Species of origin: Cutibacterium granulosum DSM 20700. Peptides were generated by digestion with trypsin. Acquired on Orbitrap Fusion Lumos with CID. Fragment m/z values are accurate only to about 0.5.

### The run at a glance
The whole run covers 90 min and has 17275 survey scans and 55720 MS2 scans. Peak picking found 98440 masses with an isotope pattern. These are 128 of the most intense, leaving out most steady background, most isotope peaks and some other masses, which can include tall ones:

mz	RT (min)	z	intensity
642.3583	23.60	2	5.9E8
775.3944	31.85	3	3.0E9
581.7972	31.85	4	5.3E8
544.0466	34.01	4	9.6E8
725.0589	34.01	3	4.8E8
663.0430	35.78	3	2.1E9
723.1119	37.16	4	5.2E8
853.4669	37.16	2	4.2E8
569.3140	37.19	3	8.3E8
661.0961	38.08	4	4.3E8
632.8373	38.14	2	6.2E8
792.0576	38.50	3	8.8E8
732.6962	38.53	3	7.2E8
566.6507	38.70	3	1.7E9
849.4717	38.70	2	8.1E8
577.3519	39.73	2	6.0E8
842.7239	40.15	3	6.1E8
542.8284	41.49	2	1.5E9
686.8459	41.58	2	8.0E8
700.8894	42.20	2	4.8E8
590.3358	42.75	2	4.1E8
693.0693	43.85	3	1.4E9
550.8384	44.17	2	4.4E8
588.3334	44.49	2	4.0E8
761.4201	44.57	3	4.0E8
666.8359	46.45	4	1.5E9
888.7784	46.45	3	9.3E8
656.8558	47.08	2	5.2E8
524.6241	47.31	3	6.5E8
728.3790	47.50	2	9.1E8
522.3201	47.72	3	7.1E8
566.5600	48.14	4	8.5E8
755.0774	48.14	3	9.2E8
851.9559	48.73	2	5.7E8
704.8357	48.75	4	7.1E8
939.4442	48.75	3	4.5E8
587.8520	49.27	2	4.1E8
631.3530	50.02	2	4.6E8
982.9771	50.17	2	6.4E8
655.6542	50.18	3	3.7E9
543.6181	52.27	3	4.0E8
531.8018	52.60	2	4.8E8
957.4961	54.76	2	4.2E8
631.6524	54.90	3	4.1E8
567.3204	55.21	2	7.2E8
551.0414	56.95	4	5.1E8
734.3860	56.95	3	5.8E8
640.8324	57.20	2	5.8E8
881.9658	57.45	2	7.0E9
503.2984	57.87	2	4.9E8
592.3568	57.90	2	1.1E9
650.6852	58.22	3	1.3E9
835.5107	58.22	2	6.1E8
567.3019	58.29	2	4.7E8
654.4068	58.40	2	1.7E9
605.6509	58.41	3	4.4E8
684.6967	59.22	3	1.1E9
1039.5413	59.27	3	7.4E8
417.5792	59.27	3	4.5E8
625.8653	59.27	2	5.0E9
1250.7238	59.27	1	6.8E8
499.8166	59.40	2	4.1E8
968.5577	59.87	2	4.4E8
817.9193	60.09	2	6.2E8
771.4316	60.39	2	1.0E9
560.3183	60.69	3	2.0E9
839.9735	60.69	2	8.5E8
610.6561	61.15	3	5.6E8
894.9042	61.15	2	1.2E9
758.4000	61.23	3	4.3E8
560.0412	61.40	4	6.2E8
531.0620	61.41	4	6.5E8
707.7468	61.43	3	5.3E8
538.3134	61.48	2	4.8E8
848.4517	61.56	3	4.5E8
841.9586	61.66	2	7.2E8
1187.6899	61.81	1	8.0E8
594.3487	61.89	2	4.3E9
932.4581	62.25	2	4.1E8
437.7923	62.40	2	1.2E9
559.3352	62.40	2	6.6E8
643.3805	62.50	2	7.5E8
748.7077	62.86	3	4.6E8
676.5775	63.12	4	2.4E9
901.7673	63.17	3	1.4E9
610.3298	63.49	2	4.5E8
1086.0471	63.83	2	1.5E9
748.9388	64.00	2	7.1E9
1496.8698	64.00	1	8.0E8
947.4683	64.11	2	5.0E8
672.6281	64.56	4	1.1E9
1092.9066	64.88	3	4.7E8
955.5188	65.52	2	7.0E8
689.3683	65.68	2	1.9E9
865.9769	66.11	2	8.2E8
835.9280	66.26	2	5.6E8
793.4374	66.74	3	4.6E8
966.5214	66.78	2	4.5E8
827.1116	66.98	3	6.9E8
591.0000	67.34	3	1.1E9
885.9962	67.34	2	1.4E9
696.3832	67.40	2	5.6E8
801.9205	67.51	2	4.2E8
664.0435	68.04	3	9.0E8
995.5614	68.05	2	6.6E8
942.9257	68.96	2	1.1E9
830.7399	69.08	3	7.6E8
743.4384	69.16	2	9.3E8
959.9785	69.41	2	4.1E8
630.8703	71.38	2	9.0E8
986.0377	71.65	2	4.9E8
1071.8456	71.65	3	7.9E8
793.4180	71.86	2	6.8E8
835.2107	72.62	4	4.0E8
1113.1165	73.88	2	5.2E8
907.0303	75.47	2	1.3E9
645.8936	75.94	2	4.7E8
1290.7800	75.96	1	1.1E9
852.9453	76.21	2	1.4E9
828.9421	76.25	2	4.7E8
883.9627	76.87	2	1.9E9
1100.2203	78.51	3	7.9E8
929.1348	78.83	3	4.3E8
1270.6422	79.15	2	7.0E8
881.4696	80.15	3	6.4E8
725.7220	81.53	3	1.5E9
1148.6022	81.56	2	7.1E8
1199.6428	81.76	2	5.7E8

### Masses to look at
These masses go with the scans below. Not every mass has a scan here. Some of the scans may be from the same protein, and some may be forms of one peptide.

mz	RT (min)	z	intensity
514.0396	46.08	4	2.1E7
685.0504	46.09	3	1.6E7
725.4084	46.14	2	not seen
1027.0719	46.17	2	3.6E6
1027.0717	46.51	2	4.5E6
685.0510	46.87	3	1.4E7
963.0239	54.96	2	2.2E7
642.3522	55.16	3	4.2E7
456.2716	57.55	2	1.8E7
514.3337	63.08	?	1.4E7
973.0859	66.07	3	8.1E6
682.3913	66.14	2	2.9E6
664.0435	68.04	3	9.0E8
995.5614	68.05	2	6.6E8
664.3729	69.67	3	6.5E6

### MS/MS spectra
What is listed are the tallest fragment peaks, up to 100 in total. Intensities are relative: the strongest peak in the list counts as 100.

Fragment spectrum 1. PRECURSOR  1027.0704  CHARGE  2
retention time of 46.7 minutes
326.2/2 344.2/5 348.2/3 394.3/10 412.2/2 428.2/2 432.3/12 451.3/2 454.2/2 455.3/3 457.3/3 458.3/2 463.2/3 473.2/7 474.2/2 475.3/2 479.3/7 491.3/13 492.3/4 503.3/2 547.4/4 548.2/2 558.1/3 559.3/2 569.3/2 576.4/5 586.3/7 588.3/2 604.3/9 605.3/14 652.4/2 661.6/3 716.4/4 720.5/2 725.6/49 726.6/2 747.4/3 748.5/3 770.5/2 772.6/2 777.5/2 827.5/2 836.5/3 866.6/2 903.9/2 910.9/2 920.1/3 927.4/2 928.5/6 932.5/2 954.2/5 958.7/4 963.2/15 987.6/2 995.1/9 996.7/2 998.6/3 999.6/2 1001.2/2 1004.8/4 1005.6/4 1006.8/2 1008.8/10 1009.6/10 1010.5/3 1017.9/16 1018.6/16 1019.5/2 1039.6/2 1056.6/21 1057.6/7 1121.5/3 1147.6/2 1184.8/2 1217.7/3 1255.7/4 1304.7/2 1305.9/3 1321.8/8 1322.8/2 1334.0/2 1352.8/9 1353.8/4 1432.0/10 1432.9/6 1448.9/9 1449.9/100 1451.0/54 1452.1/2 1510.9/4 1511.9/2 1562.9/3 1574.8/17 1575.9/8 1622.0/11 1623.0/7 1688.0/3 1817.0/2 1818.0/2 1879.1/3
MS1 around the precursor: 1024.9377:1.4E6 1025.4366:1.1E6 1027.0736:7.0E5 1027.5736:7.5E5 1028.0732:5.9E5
Top candidate: TLEFIPPAKPILGEDERK
ID confidence: near certain
Could also be: n/a
Ions assigned:
1449.9	y13
1451.0	y13 13C
725.6	y13^2+
1056.6	y9
1017.9	precursor-18^2+
491.3	b4
432.3	y3
1622.0	b15
604.3	b5
1352.8	y12
473.2	b4-18
1623.0	b15 13C
586.3	b5-18
1057.6	y9 13C
344.2	b3
576.4	a5
1255.7	y11
716.4	y6-17
547.4	y4
492.3	b4 13C
1353.8	y12 13C
920.1	y16^2+
1562.9	y14
1879.1	a17
1184.8	y10
1039.6	y9-17
474.2	b4-18 13C
770.5	a7
326.2	b3-18

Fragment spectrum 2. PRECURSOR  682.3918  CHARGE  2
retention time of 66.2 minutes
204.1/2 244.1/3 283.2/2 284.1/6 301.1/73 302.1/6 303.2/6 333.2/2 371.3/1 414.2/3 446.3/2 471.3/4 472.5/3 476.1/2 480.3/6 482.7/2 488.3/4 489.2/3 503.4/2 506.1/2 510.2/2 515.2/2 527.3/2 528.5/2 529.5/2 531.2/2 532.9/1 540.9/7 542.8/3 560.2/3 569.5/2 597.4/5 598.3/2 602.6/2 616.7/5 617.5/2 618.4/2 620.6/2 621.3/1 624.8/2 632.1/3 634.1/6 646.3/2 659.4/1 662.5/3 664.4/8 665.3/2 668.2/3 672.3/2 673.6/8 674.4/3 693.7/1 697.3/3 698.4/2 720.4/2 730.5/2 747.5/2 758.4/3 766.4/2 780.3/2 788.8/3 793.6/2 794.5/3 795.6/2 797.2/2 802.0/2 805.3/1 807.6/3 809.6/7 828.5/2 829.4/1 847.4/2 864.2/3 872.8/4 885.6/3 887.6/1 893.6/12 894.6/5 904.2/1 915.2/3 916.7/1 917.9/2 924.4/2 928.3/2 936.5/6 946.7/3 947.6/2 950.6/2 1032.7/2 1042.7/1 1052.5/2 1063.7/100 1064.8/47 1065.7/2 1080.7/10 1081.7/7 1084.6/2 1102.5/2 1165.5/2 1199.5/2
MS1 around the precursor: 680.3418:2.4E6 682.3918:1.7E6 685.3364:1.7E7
Top candidate: GILPVHLYGLPAN
ID confidence: near certain
Could also be: n/a
Ions assigned:
1063.7	b10
301.1	y3
1064.8	b10 13C
893.6	b8
1080.7	y10
1081.7	y10 13C
480.3	b5
894.6	b8 13C
471.3	y5
414.2	y4
950.6	b9
747.5	y7
283.2	y3-18

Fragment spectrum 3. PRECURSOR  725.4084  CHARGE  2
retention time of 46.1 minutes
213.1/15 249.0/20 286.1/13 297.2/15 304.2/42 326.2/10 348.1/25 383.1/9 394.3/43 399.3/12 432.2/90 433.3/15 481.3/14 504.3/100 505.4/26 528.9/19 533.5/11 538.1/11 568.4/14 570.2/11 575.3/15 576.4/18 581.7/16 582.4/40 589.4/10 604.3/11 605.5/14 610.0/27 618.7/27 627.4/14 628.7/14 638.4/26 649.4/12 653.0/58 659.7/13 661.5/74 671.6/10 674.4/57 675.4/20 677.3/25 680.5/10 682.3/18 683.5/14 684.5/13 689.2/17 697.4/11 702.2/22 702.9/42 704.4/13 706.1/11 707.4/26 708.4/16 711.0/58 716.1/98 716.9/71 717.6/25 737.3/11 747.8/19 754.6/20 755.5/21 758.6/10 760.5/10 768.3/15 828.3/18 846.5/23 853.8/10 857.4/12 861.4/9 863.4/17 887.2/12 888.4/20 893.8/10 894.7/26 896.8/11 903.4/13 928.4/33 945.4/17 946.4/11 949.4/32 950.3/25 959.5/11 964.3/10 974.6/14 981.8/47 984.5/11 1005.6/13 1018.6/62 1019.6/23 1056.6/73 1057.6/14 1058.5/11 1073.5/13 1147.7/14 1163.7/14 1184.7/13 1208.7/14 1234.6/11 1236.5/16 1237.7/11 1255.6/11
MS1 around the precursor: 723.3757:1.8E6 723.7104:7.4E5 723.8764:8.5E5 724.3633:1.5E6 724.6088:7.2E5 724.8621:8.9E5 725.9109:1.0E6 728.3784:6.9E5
Relative to scan 1, the neutral mass is about 603.32 Da lighter. Shared peaks include that scan's y3, y9, y10 and y11. Shifted by that mass: scan 1's b15 to 1018.6 (b10 here), y13 to 846.5 (y7 here), y14 to 959.5 (y8 here).
Top candidate: PPAKPILGEDERK
ID confidence: near certain
Could also be: n/a
Ions assigned:
716.1	precursor-18^2+
432.2	y3
1056.6	y9
1018.6	b10
394.3	b4
717.6	b7
1019.6	b10 13C
846.5	y7
433.3	y3 13C
1147.7	b11
1057.6	y9 13C
1184.7	y10
604.3	b6
959.5	y8
1255.6	y11

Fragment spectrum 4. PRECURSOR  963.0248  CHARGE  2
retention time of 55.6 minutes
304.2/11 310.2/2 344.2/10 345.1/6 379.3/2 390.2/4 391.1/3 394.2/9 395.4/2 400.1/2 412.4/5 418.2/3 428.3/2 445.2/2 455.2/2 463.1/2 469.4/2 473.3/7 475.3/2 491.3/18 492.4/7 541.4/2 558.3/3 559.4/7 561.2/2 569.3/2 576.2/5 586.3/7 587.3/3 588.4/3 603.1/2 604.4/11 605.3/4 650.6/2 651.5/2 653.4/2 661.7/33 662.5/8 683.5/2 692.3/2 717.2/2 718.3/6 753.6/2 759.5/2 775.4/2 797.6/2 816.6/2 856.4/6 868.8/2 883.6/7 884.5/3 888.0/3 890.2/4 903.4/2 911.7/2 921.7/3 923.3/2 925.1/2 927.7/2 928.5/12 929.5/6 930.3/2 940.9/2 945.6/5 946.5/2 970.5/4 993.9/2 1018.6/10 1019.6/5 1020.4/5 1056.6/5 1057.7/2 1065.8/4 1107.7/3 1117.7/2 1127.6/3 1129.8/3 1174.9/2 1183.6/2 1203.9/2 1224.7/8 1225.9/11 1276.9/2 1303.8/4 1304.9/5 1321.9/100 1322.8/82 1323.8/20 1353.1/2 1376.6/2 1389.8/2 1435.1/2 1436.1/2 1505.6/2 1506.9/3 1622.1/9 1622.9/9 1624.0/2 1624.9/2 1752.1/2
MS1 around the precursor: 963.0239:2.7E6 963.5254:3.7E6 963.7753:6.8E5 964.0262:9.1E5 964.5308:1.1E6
Relative to scan 1, the neutral mass is about 128.09 Da lighter. The peaks in common include scan 1's b3, b4, b5 and b15. Shifted by that mass: that scan's y3 to 304.2 (y2 here), y9 to 928.5 (y8 here), y10 to 1056.6 (y9 here), y11 to 1127.6 (y10 here), y12 to 1224.7 (y11 here).
Top candidate: TLEFIPPAKPILGEDER
ID confidence: near certain
Could also be: n/a
Ions assigned:
1321.9	y12
1322.8	y12 13C
661.7	y12^2+
491.3	b4
928.5	y8
604.4	b5
304.2	y2
344.2	b3
1622.9	b15 13C
1622.1	b15
1224.7	y11
586.3	b5-18
473.3	b4-18
492.4	b4 13C
929.5	y8 13C
718.3	y6
1056.6	y9
605.3	y5
1127.6	y10
1506.9	b14
683.5	b6-18
1057.7	y9 13C

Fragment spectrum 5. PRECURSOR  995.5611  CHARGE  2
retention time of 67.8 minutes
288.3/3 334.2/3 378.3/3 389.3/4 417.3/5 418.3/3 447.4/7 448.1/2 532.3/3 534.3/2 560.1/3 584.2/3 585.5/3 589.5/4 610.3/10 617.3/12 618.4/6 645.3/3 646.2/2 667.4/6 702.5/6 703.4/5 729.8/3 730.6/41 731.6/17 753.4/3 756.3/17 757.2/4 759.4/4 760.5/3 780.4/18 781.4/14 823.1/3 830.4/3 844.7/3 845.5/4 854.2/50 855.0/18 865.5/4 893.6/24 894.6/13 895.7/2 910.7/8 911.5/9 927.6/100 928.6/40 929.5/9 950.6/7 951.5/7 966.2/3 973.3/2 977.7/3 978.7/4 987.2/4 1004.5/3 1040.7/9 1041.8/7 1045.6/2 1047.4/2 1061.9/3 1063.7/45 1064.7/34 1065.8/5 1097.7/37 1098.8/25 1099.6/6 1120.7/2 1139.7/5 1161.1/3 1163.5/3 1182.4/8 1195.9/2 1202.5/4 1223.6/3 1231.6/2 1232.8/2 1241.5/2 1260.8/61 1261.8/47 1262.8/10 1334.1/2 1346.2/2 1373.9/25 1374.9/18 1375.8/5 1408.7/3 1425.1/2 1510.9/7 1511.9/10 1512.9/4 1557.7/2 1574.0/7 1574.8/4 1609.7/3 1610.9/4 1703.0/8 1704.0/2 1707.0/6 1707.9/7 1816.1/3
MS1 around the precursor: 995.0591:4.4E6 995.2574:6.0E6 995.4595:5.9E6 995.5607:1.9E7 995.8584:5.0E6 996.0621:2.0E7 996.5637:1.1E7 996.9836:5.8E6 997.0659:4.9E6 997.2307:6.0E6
Compared with scan 2, this peptide measures about 626.34 Da heavier. Shared peaks include scan 2's b8, b9 and b10. Moved by the same mass: scan 2's y3 to 927.6 (y8 here), y4 to 1040.7 (y9 here), y5 to 1097.7 (y10 here), y7 to 1373.9 (y12 here), y10 to 1707.0 (y15 here).
Top candidate: GILPVHLYGLPANLDEIR
ID confidence: near certain
Could also be: n/a
Ions assigned:
927.6	y8
1260.8	y11
854.2	y15^2+
1261.8	y11 13C
1063.7	b10
730.6	b7
928.6	y8 13C
1097.7	y10
1064.7	b10 13C
1373.9	y12
1098.8	y10 13C
893.6	b8
1374.9	y12 13C
756.3	y13^2+
731.6	b7 13C
894.6	b8 13C
617.3	b6
1040.7	y9
910.7	y16^2+
1703.0	b16
950.6	b9
1510.9	y13
1707.9	y15 13C
1041.8	y9 13C
1574.0	b15
1707.0	y15
618.4	b6 13C
702.5	a7
417.3	y3
759.4	y6
589.5	a6
1574.8	b15 13C
865.5	a8
288.3	y2
532.3	y4
645.3	y5
1816.1	b17
830.4	y7
1045.6	b10-18
1704.0	b16 13C

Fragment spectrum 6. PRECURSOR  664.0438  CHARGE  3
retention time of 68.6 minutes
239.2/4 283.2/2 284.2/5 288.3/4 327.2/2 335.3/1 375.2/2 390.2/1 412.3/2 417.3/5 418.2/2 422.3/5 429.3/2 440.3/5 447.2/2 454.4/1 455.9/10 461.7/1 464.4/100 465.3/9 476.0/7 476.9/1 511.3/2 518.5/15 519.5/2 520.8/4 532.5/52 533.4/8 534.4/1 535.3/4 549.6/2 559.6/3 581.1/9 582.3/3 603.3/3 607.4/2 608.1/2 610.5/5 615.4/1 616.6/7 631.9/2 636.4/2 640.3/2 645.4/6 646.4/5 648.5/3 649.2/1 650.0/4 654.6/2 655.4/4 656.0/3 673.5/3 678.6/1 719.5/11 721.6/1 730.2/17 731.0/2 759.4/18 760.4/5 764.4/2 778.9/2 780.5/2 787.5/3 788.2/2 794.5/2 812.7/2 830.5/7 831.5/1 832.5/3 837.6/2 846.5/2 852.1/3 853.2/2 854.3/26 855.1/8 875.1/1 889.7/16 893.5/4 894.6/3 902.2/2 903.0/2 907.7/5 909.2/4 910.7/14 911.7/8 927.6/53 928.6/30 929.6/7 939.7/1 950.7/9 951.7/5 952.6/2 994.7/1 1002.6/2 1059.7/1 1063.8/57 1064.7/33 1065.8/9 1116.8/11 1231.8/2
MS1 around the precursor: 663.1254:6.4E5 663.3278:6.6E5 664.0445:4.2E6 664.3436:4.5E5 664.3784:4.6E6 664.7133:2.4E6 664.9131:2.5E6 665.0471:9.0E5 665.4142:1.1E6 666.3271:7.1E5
The same neutral mass as scan 5, at another charge. Shared peaks include scan 5's b10, y2, y3, y6, y7, y8, y15^2+ and y16^2+.
Top candidate: GILPVHLYGLPANLDEIR
ID confidence: near certain
Could also be: n/a
Ions assigned:
464.4	y8^2+
1063.8	b10
927.6	y8
532.5	y4 or b10^2+
1064.7	b10 13C
928.6	y8 13C
854.3	y15^2+
759.4	y6
730.2	b14^2+
910.7	y16^2+
950.7	b9
581.1	b11^2+
476.0	b9^2+
830.5	y7
616.6	b12^2+
760.4	y6 13C
284.2	b3
417.3	y3
951.7	b9 13C
288.3	y2
520.8	y9^2+
893.5	b8
852.1	b16^2+
673.5	b13^2+
787.5	b15^2+
549.6	y10^2+
418.2	y3 13C
831.5	y7 13C

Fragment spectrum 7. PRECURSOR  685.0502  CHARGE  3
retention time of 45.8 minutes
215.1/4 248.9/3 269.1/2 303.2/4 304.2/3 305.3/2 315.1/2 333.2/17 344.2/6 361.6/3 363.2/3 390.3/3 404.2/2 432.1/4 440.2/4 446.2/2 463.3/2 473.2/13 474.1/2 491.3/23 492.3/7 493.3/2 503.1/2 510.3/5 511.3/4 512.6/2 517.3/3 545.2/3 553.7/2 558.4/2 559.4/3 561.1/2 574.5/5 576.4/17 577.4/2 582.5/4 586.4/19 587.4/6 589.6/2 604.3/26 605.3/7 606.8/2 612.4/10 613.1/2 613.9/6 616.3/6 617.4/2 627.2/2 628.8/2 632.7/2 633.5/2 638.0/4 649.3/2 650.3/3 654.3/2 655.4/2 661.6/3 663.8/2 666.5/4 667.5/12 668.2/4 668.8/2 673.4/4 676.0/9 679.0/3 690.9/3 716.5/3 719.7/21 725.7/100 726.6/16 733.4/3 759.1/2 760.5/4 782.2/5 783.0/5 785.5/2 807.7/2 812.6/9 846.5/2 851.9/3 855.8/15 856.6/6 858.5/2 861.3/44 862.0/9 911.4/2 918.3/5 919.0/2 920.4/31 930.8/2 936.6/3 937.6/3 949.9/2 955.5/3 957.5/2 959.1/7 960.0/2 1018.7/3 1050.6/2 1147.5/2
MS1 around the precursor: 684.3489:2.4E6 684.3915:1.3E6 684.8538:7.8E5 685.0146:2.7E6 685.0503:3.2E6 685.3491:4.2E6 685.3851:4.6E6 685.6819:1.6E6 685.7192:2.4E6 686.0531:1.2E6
Same neutral mass as scan 1, in a different charge state. Recurring here: scan 1's b3, b4, y13^2+ and y16^2+.
Top candidate: TLEFIPPAKPILGEDERK
ID confidence: near certain
Could also be: n/a
Ions assigned:
725.7	y13^2+
920.4	y16^2+
604.3	b5 or b11^2+
491.3	b4
586.4	b5-18
576.4	a5
855.8	y15^2+
473.2	b4-18
492.3	b4 13C
344.2	b3
587.4	b5-18 13C
215.1	b2
303.2	y2
733.4	y6
474.1	b4-18 13C

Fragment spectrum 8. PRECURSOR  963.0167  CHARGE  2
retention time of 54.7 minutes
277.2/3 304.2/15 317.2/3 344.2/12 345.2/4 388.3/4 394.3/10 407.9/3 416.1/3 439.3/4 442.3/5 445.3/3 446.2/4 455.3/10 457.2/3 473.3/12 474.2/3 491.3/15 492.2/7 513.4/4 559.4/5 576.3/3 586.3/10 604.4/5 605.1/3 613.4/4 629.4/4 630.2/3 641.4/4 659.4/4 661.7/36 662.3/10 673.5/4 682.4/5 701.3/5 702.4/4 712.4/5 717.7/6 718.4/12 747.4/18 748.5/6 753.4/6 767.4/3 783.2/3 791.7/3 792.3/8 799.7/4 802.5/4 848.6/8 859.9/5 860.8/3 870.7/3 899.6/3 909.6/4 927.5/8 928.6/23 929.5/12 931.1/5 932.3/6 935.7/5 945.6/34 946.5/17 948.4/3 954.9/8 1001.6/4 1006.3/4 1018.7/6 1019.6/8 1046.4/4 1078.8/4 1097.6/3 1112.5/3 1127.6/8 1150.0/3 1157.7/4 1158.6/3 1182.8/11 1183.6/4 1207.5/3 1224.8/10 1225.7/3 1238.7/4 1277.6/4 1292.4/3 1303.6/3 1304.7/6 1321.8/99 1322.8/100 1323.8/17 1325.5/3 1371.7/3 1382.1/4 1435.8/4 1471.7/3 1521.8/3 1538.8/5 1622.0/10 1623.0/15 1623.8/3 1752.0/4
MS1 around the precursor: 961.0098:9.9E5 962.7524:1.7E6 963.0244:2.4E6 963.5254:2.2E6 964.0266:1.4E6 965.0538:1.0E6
The same precursor as scan 4. Recurring here: scan 4's b5, b15, y2, y6, y8, y11, y12 and y12^2+.
Top candidate: TLEFIPPAKPILGEDER
ID confidence: very likely
Could also be: n/a
Ions assigned:
1322.8	y12 13C
1321.8	y12
661.7	y12^2+
928.6	y8
304.2	y2
491.3	b4
929.5	y8 13C
473.3	b4-18
344.2	b3
718.4	y6
586.3	b5-18
1622.0	b15
1224.8	y11
954.9	precursor-17^2+
1304.7	y12-17
604.4	b5
673.5	a6
474.2	b4-18 13C
576.3	a5
1225.7	y11 13C

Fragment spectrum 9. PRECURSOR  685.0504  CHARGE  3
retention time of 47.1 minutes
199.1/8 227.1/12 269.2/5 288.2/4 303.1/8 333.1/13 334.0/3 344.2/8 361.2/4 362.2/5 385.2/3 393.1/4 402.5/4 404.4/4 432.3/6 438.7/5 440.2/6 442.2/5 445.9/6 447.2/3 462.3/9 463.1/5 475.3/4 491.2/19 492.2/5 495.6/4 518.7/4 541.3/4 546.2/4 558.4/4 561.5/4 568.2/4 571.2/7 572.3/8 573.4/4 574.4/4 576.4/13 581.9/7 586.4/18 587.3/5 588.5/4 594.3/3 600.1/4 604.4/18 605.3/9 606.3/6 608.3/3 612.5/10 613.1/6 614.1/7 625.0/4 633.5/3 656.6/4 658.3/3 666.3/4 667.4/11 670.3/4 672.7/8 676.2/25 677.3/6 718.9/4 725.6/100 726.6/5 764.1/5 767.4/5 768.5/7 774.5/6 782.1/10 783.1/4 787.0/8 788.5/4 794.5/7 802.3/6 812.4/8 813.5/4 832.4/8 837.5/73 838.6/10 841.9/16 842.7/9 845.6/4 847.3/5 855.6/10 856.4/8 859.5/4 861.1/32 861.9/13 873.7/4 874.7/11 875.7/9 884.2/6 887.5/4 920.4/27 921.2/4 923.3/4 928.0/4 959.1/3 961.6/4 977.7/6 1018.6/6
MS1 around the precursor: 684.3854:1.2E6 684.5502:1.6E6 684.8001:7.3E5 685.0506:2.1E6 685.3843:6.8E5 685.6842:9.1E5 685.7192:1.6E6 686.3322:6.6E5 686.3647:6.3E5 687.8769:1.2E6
The same precursor as scan 7. The peaks in common include scan 7's b3, b4, y2, y13^2+, y15^2+ and y16^2+.
Top candidate: TLEFIPPAKPILGEDERK
ID confidence: near certain
Could also be: n/a
Ions assigned:
725.6	y13^2+
920.4	y16^2+
676.2	y5
491.2	b4
604.4	b5 or b11^2+
586.4	b5-18
576.4	a5
782.1	y14^2+
855.6	y15^2+
303.1	y2
344.2	b3
432.3	y3
677.3	y5 13C
587.3	b5-18 13C
492.2	b4 13C

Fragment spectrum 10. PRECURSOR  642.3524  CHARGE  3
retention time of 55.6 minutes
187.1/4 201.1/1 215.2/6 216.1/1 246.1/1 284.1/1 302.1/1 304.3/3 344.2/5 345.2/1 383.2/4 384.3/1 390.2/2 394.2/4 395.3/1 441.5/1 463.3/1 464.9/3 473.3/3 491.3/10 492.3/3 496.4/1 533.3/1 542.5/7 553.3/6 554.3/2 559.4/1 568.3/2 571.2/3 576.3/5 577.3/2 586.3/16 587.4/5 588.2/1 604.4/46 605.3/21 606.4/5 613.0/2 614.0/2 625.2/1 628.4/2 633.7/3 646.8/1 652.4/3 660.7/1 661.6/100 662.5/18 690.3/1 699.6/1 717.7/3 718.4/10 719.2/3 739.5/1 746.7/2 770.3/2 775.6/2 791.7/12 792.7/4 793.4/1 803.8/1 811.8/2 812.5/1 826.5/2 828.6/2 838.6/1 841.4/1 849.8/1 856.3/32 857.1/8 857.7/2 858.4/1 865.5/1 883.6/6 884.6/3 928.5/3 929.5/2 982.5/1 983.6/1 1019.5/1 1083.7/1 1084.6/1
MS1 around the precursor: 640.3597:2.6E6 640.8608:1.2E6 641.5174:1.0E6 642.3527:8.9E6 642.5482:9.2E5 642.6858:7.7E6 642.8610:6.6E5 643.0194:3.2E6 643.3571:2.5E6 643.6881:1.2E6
The same neutral mass as scan 4, in a different charge state and at about the same time. Recurring here: that scan's b3, b4, y2, y6, y8 and y12^2+.
Top candidate: TLEFIPPAKPILGEDER
ID confidence: near certain
Could also be: n/a
Ions assigned:
661.6	y12^2+
604.4	b5 or b11^2+
856.3	y15^2+
586.3	b5-18
791.7	y14^2+
718.4	y6
491.3	b4
215.2	b2
576.3	a5
344.2	b3
587.4	b5-18 13C
187.1	a2
928.5	y8
473.3	b4-18
492.3	b4 13C
464.9	y8^2+
304.3	y2
719.2	y6 13C
613.0	y11^2+
929.5	y8 13C

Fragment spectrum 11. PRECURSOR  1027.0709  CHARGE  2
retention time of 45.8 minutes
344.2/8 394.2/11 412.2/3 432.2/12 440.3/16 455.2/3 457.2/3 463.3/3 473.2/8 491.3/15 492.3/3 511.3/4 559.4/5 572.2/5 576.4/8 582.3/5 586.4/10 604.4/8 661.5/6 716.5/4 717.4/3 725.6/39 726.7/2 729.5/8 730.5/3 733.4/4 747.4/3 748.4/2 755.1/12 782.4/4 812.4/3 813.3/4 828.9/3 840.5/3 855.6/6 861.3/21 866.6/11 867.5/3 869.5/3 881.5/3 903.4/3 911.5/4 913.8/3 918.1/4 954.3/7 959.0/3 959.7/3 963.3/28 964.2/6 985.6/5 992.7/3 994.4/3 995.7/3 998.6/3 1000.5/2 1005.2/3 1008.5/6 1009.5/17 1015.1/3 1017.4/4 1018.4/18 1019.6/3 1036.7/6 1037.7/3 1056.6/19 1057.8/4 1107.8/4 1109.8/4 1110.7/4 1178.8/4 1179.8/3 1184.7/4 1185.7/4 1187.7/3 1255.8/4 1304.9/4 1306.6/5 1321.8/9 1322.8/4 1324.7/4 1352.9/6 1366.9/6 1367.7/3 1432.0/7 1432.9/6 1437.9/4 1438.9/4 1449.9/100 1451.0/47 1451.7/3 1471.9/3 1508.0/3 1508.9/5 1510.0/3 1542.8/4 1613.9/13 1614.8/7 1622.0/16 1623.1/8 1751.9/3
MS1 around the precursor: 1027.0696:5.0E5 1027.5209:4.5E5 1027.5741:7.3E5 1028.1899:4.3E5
The same precursor as scan 1. The peaks in common include that scan's b15, y3, y9, y10, y11, y12, y13 and y13^2+.
Top candidate: TLEFIPPAKPILGEDERK
ID confidence: near certain
Could also be: n/a
Ions assigned:
1449.9	y13
1451.0	y13 13C
725.6	y13^2+
1056.6	y9
1018.4	precursor-18^2+
1622.0	b15
491.3	b4
432.2	y3
586.4	b5-18
1623.1	b15 13C
576.4	a5
604.4	b5
473.2	b4-18
344.2	b3
1352.9	y12
855.6	y15^2+
1057.8	y9 13C
1184.7	y10
733.4	y6
1255.8	y11
492.3	b4 13C
869.5	b8
959.7	y8
463.3	a4

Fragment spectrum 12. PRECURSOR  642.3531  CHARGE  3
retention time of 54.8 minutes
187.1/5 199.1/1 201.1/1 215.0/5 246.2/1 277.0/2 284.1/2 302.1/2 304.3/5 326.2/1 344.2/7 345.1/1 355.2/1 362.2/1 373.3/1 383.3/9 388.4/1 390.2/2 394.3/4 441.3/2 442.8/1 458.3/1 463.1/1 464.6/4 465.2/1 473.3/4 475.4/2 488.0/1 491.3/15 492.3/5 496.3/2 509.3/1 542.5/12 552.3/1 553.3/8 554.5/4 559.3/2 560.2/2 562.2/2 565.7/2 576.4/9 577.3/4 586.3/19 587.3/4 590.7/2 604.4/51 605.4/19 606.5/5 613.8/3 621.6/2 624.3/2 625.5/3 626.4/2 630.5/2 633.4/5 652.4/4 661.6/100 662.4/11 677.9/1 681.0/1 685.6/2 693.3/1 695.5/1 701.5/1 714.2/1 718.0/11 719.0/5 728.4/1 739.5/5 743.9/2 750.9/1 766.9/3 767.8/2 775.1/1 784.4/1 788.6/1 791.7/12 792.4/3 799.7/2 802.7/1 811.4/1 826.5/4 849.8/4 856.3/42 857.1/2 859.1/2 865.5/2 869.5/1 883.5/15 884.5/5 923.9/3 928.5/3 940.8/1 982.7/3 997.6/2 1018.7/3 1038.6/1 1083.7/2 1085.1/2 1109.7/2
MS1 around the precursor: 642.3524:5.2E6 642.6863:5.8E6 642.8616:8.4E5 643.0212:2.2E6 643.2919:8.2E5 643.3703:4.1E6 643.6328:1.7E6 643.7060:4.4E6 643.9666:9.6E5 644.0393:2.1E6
Same precursor as scan 10. Shared peaks include that scan's b2, b3, b4, y2, y8, y12^2+, y14^2+ and y15^2+.
Top candidate: TLEFIPPAKPILGEDER
ID confidence: near certain
Could also be: n/a
Ions assigned:
661.6	y12^2+
604.4	b5 or b11^2+
856.3	y15^2+
586.3	b5-18
491.3	b4
791.7	y14^2+
718.0	y13^2+
576.4	a5
344.2	b3
187.1	a2
304.3	y2
492.3	b4 13C
215.0	b2
928.5	y8

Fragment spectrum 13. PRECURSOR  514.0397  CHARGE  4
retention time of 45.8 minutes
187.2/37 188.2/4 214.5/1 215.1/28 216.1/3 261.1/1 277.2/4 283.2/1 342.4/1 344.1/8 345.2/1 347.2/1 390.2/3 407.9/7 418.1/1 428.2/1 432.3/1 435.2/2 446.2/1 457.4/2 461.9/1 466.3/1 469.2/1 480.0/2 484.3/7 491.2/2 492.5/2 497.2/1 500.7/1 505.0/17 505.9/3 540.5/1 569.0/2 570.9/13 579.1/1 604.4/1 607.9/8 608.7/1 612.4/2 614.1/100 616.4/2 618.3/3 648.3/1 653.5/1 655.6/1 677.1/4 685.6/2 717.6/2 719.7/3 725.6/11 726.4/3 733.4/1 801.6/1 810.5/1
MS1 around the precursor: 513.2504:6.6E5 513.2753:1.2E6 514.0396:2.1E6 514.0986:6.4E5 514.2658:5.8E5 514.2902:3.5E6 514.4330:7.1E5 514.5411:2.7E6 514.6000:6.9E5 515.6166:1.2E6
Same neutral mass as scan 7, in a different charge state and at about the same time. Recurring here: scan 7's b2, b3 and y13^2+.
Top candidate: TLEFIPPAKPILGEDERK
ID confidence: near certain
Could also be: n/a
Ions assigned:
614.1	y16^3+
187.2	a2
215.1	b2
570.9	y15^3+
725.6	y13^2+
344.1	b3
484.3	y13^3+
677.1	y12^2+

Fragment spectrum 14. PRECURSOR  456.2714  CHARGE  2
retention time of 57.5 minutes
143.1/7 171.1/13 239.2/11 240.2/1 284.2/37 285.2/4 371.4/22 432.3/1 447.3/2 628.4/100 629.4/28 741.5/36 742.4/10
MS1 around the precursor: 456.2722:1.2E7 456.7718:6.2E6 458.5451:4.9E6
Against scan 5, this peptide measures about 1078.58 Da lighter. Shifted by that mass, divided by the ion's charge: scan 5's y13 to 432.3 (y3 here), y15 to 628.4 (y5 here), y16^2+ to 371.4 (y6^2+ here).
Top candidate: GILPVHLY
ID confidence: likely
Could also be: n/a
Ions assigned:
628.4	y5
284.2	b3
741.5	y6
629.4	y5 13C
371.4	y6^2+
171.1	b2
742.4	y6 13C
143.1	a2
432.3	y3

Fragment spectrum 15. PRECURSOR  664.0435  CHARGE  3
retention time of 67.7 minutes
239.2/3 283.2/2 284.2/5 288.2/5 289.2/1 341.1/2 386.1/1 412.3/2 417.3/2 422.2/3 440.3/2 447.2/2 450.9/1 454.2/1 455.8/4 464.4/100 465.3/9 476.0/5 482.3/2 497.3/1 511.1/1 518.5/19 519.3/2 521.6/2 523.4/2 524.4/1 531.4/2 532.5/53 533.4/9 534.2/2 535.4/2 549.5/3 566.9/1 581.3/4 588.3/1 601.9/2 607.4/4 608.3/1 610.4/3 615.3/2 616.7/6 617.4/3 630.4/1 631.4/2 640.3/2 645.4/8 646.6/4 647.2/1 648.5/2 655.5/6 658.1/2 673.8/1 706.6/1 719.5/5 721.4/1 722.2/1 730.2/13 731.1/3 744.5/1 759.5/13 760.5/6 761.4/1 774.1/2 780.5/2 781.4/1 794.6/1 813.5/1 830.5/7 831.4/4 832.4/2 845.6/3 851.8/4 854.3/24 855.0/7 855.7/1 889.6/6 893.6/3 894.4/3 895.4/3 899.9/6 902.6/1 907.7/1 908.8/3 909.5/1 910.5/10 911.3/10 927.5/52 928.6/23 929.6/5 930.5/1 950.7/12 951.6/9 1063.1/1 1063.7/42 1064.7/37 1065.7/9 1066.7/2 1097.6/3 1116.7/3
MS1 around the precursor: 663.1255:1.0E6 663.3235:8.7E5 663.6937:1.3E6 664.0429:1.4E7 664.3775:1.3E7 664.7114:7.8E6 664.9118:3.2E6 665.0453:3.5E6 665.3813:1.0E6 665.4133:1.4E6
Same precursor as scan 6. The peaks in common include that scan's y2, y3, y6, y7, y8, y8^2+, y10^2+ and y15^2+.
Top candidate: GILPVHLYGLPANLDEIR
ID confidence: near certain
Could also be: n/a
Ions assigned:
464.4	y8^2+
532.5	b10^2+ or y4
927.5	y8
1063.7	b10
854.3	y15^2+
928.6	y8 13C
730.2	b14^2+
759.5	y6
950.7	b9
910.5	y8-17 or y16^2+
951.6	b9 13C
645.4	y5
830.5	y7
760.5	y6 13C
284.2	b3
476.0	b9^2+
288.2	y2
831.4	y7 13C
646.6	y5 13C
893.6	b8
908.8	b17^2+
617.4	b6
1097.6	y10
549.5	y10^2+
417.3	y3

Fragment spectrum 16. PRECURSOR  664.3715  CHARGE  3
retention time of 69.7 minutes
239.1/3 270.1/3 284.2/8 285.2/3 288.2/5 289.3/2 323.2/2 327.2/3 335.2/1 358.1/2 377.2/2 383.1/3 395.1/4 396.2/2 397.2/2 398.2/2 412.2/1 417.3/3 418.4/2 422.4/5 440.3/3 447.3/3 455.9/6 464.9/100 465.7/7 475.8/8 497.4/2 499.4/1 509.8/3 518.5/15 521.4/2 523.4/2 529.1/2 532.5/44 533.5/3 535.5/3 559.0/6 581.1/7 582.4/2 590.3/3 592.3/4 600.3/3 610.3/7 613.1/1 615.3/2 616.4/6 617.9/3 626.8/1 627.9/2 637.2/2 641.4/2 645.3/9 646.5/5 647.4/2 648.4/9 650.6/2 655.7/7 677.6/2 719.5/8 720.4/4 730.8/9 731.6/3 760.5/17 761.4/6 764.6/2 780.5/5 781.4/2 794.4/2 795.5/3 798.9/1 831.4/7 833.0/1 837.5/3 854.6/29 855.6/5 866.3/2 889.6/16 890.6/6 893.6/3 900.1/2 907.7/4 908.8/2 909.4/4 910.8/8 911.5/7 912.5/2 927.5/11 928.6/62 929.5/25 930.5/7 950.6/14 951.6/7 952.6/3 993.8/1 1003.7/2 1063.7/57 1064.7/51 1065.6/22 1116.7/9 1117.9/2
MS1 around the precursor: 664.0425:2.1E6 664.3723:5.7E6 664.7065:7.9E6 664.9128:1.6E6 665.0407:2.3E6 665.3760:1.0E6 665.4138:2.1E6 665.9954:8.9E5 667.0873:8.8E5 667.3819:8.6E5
Against scan 6, the neutral mass is about 0.98 Da heavier. Shared peaks include that scan's b9^2+, b10, b12^2+, y2, y3, y8^2+, y15^2+ and y16^2+.
Top candidate: GILPVHLYGLPAN(deam)LDEIR
ID confidence: very likely
Could also be: n/a
Ions assigned:
464.9	y8^2+
928.6	y8
1063.7	b10
532.5	b10^2+
854.6	y15^2+
929.5	y8 13C
760.5	y6
950.6	b9
645.3	y5
730.8	b14^2+
910.8	y16^2+
284.2	b3
475.8	b9^2+
831.4	y7
951.6	b9 13C
616.4	b12^2+
761.4	y6 13C
288.2	y2
893.6	b8
417.3	y3

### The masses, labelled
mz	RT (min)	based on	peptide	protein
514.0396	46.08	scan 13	TLEFIPPAKPILGEDERK	Aminotransferase DegT (A0A9X5LTF0)
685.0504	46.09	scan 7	TLEFIPPAKPILGEDERK	Aminotransferase DegT (A0A9X5LTF0)
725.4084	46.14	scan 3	PPAKPILGEDERK	Aminotransferase DegT (A0A9X5LTF0)
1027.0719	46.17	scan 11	TLEFIPPAKPILGEDERK	Aminotransferase DegT (A0A9X5LTF0)
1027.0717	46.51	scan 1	TLEFIPPAKPILGEDERK	Aminotransferase DegT (A0A9X5LTF0)
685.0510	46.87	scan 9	TLEFIPPAKPILGEDERK	Aminotransferase DegT (A0A9X5LTF0)
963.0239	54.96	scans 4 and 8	TLEFIPPAKPILGEDER	Aminotransferase DegT (A0A9X5LTF0)
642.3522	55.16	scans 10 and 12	TLEFIPPAKPILGEDER	Aminotransferase DegT (A0A9X5LTF0)
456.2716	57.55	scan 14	GILPVHLY (uncertain)	Aminotransferase DegT (A0A9X5LTF0), if the peptide is right
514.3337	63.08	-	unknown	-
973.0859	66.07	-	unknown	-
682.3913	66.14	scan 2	GILPVHLYGLPAN	Aminotransferase DegT (A0A9X5LTF0)
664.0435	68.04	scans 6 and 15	GILPVHLYGLPANLDEIR	Aminotransferase DegT (A0A9X5LTF0)
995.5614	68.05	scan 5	GILPVHLYGLPANLDEIR	Aminotransferase DegT (A0A9X5LTF0)
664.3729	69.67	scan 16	GILPVHLYGLPAN(deam)LDEIR	Aminotransferase DegT (A0A9X5LTF0)

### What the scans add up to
- Scans 1, 2, 3, 4, 5, 6, 7, 8, 9, 10, 11, 12, 13, 15 and 16: 5 peptides of Aminotransferase DegT (L860_08845, A0A9X5LTF0). These scans cover residues 2-19 and 126-143 of its 370 residues. Scan 14 may belong here too.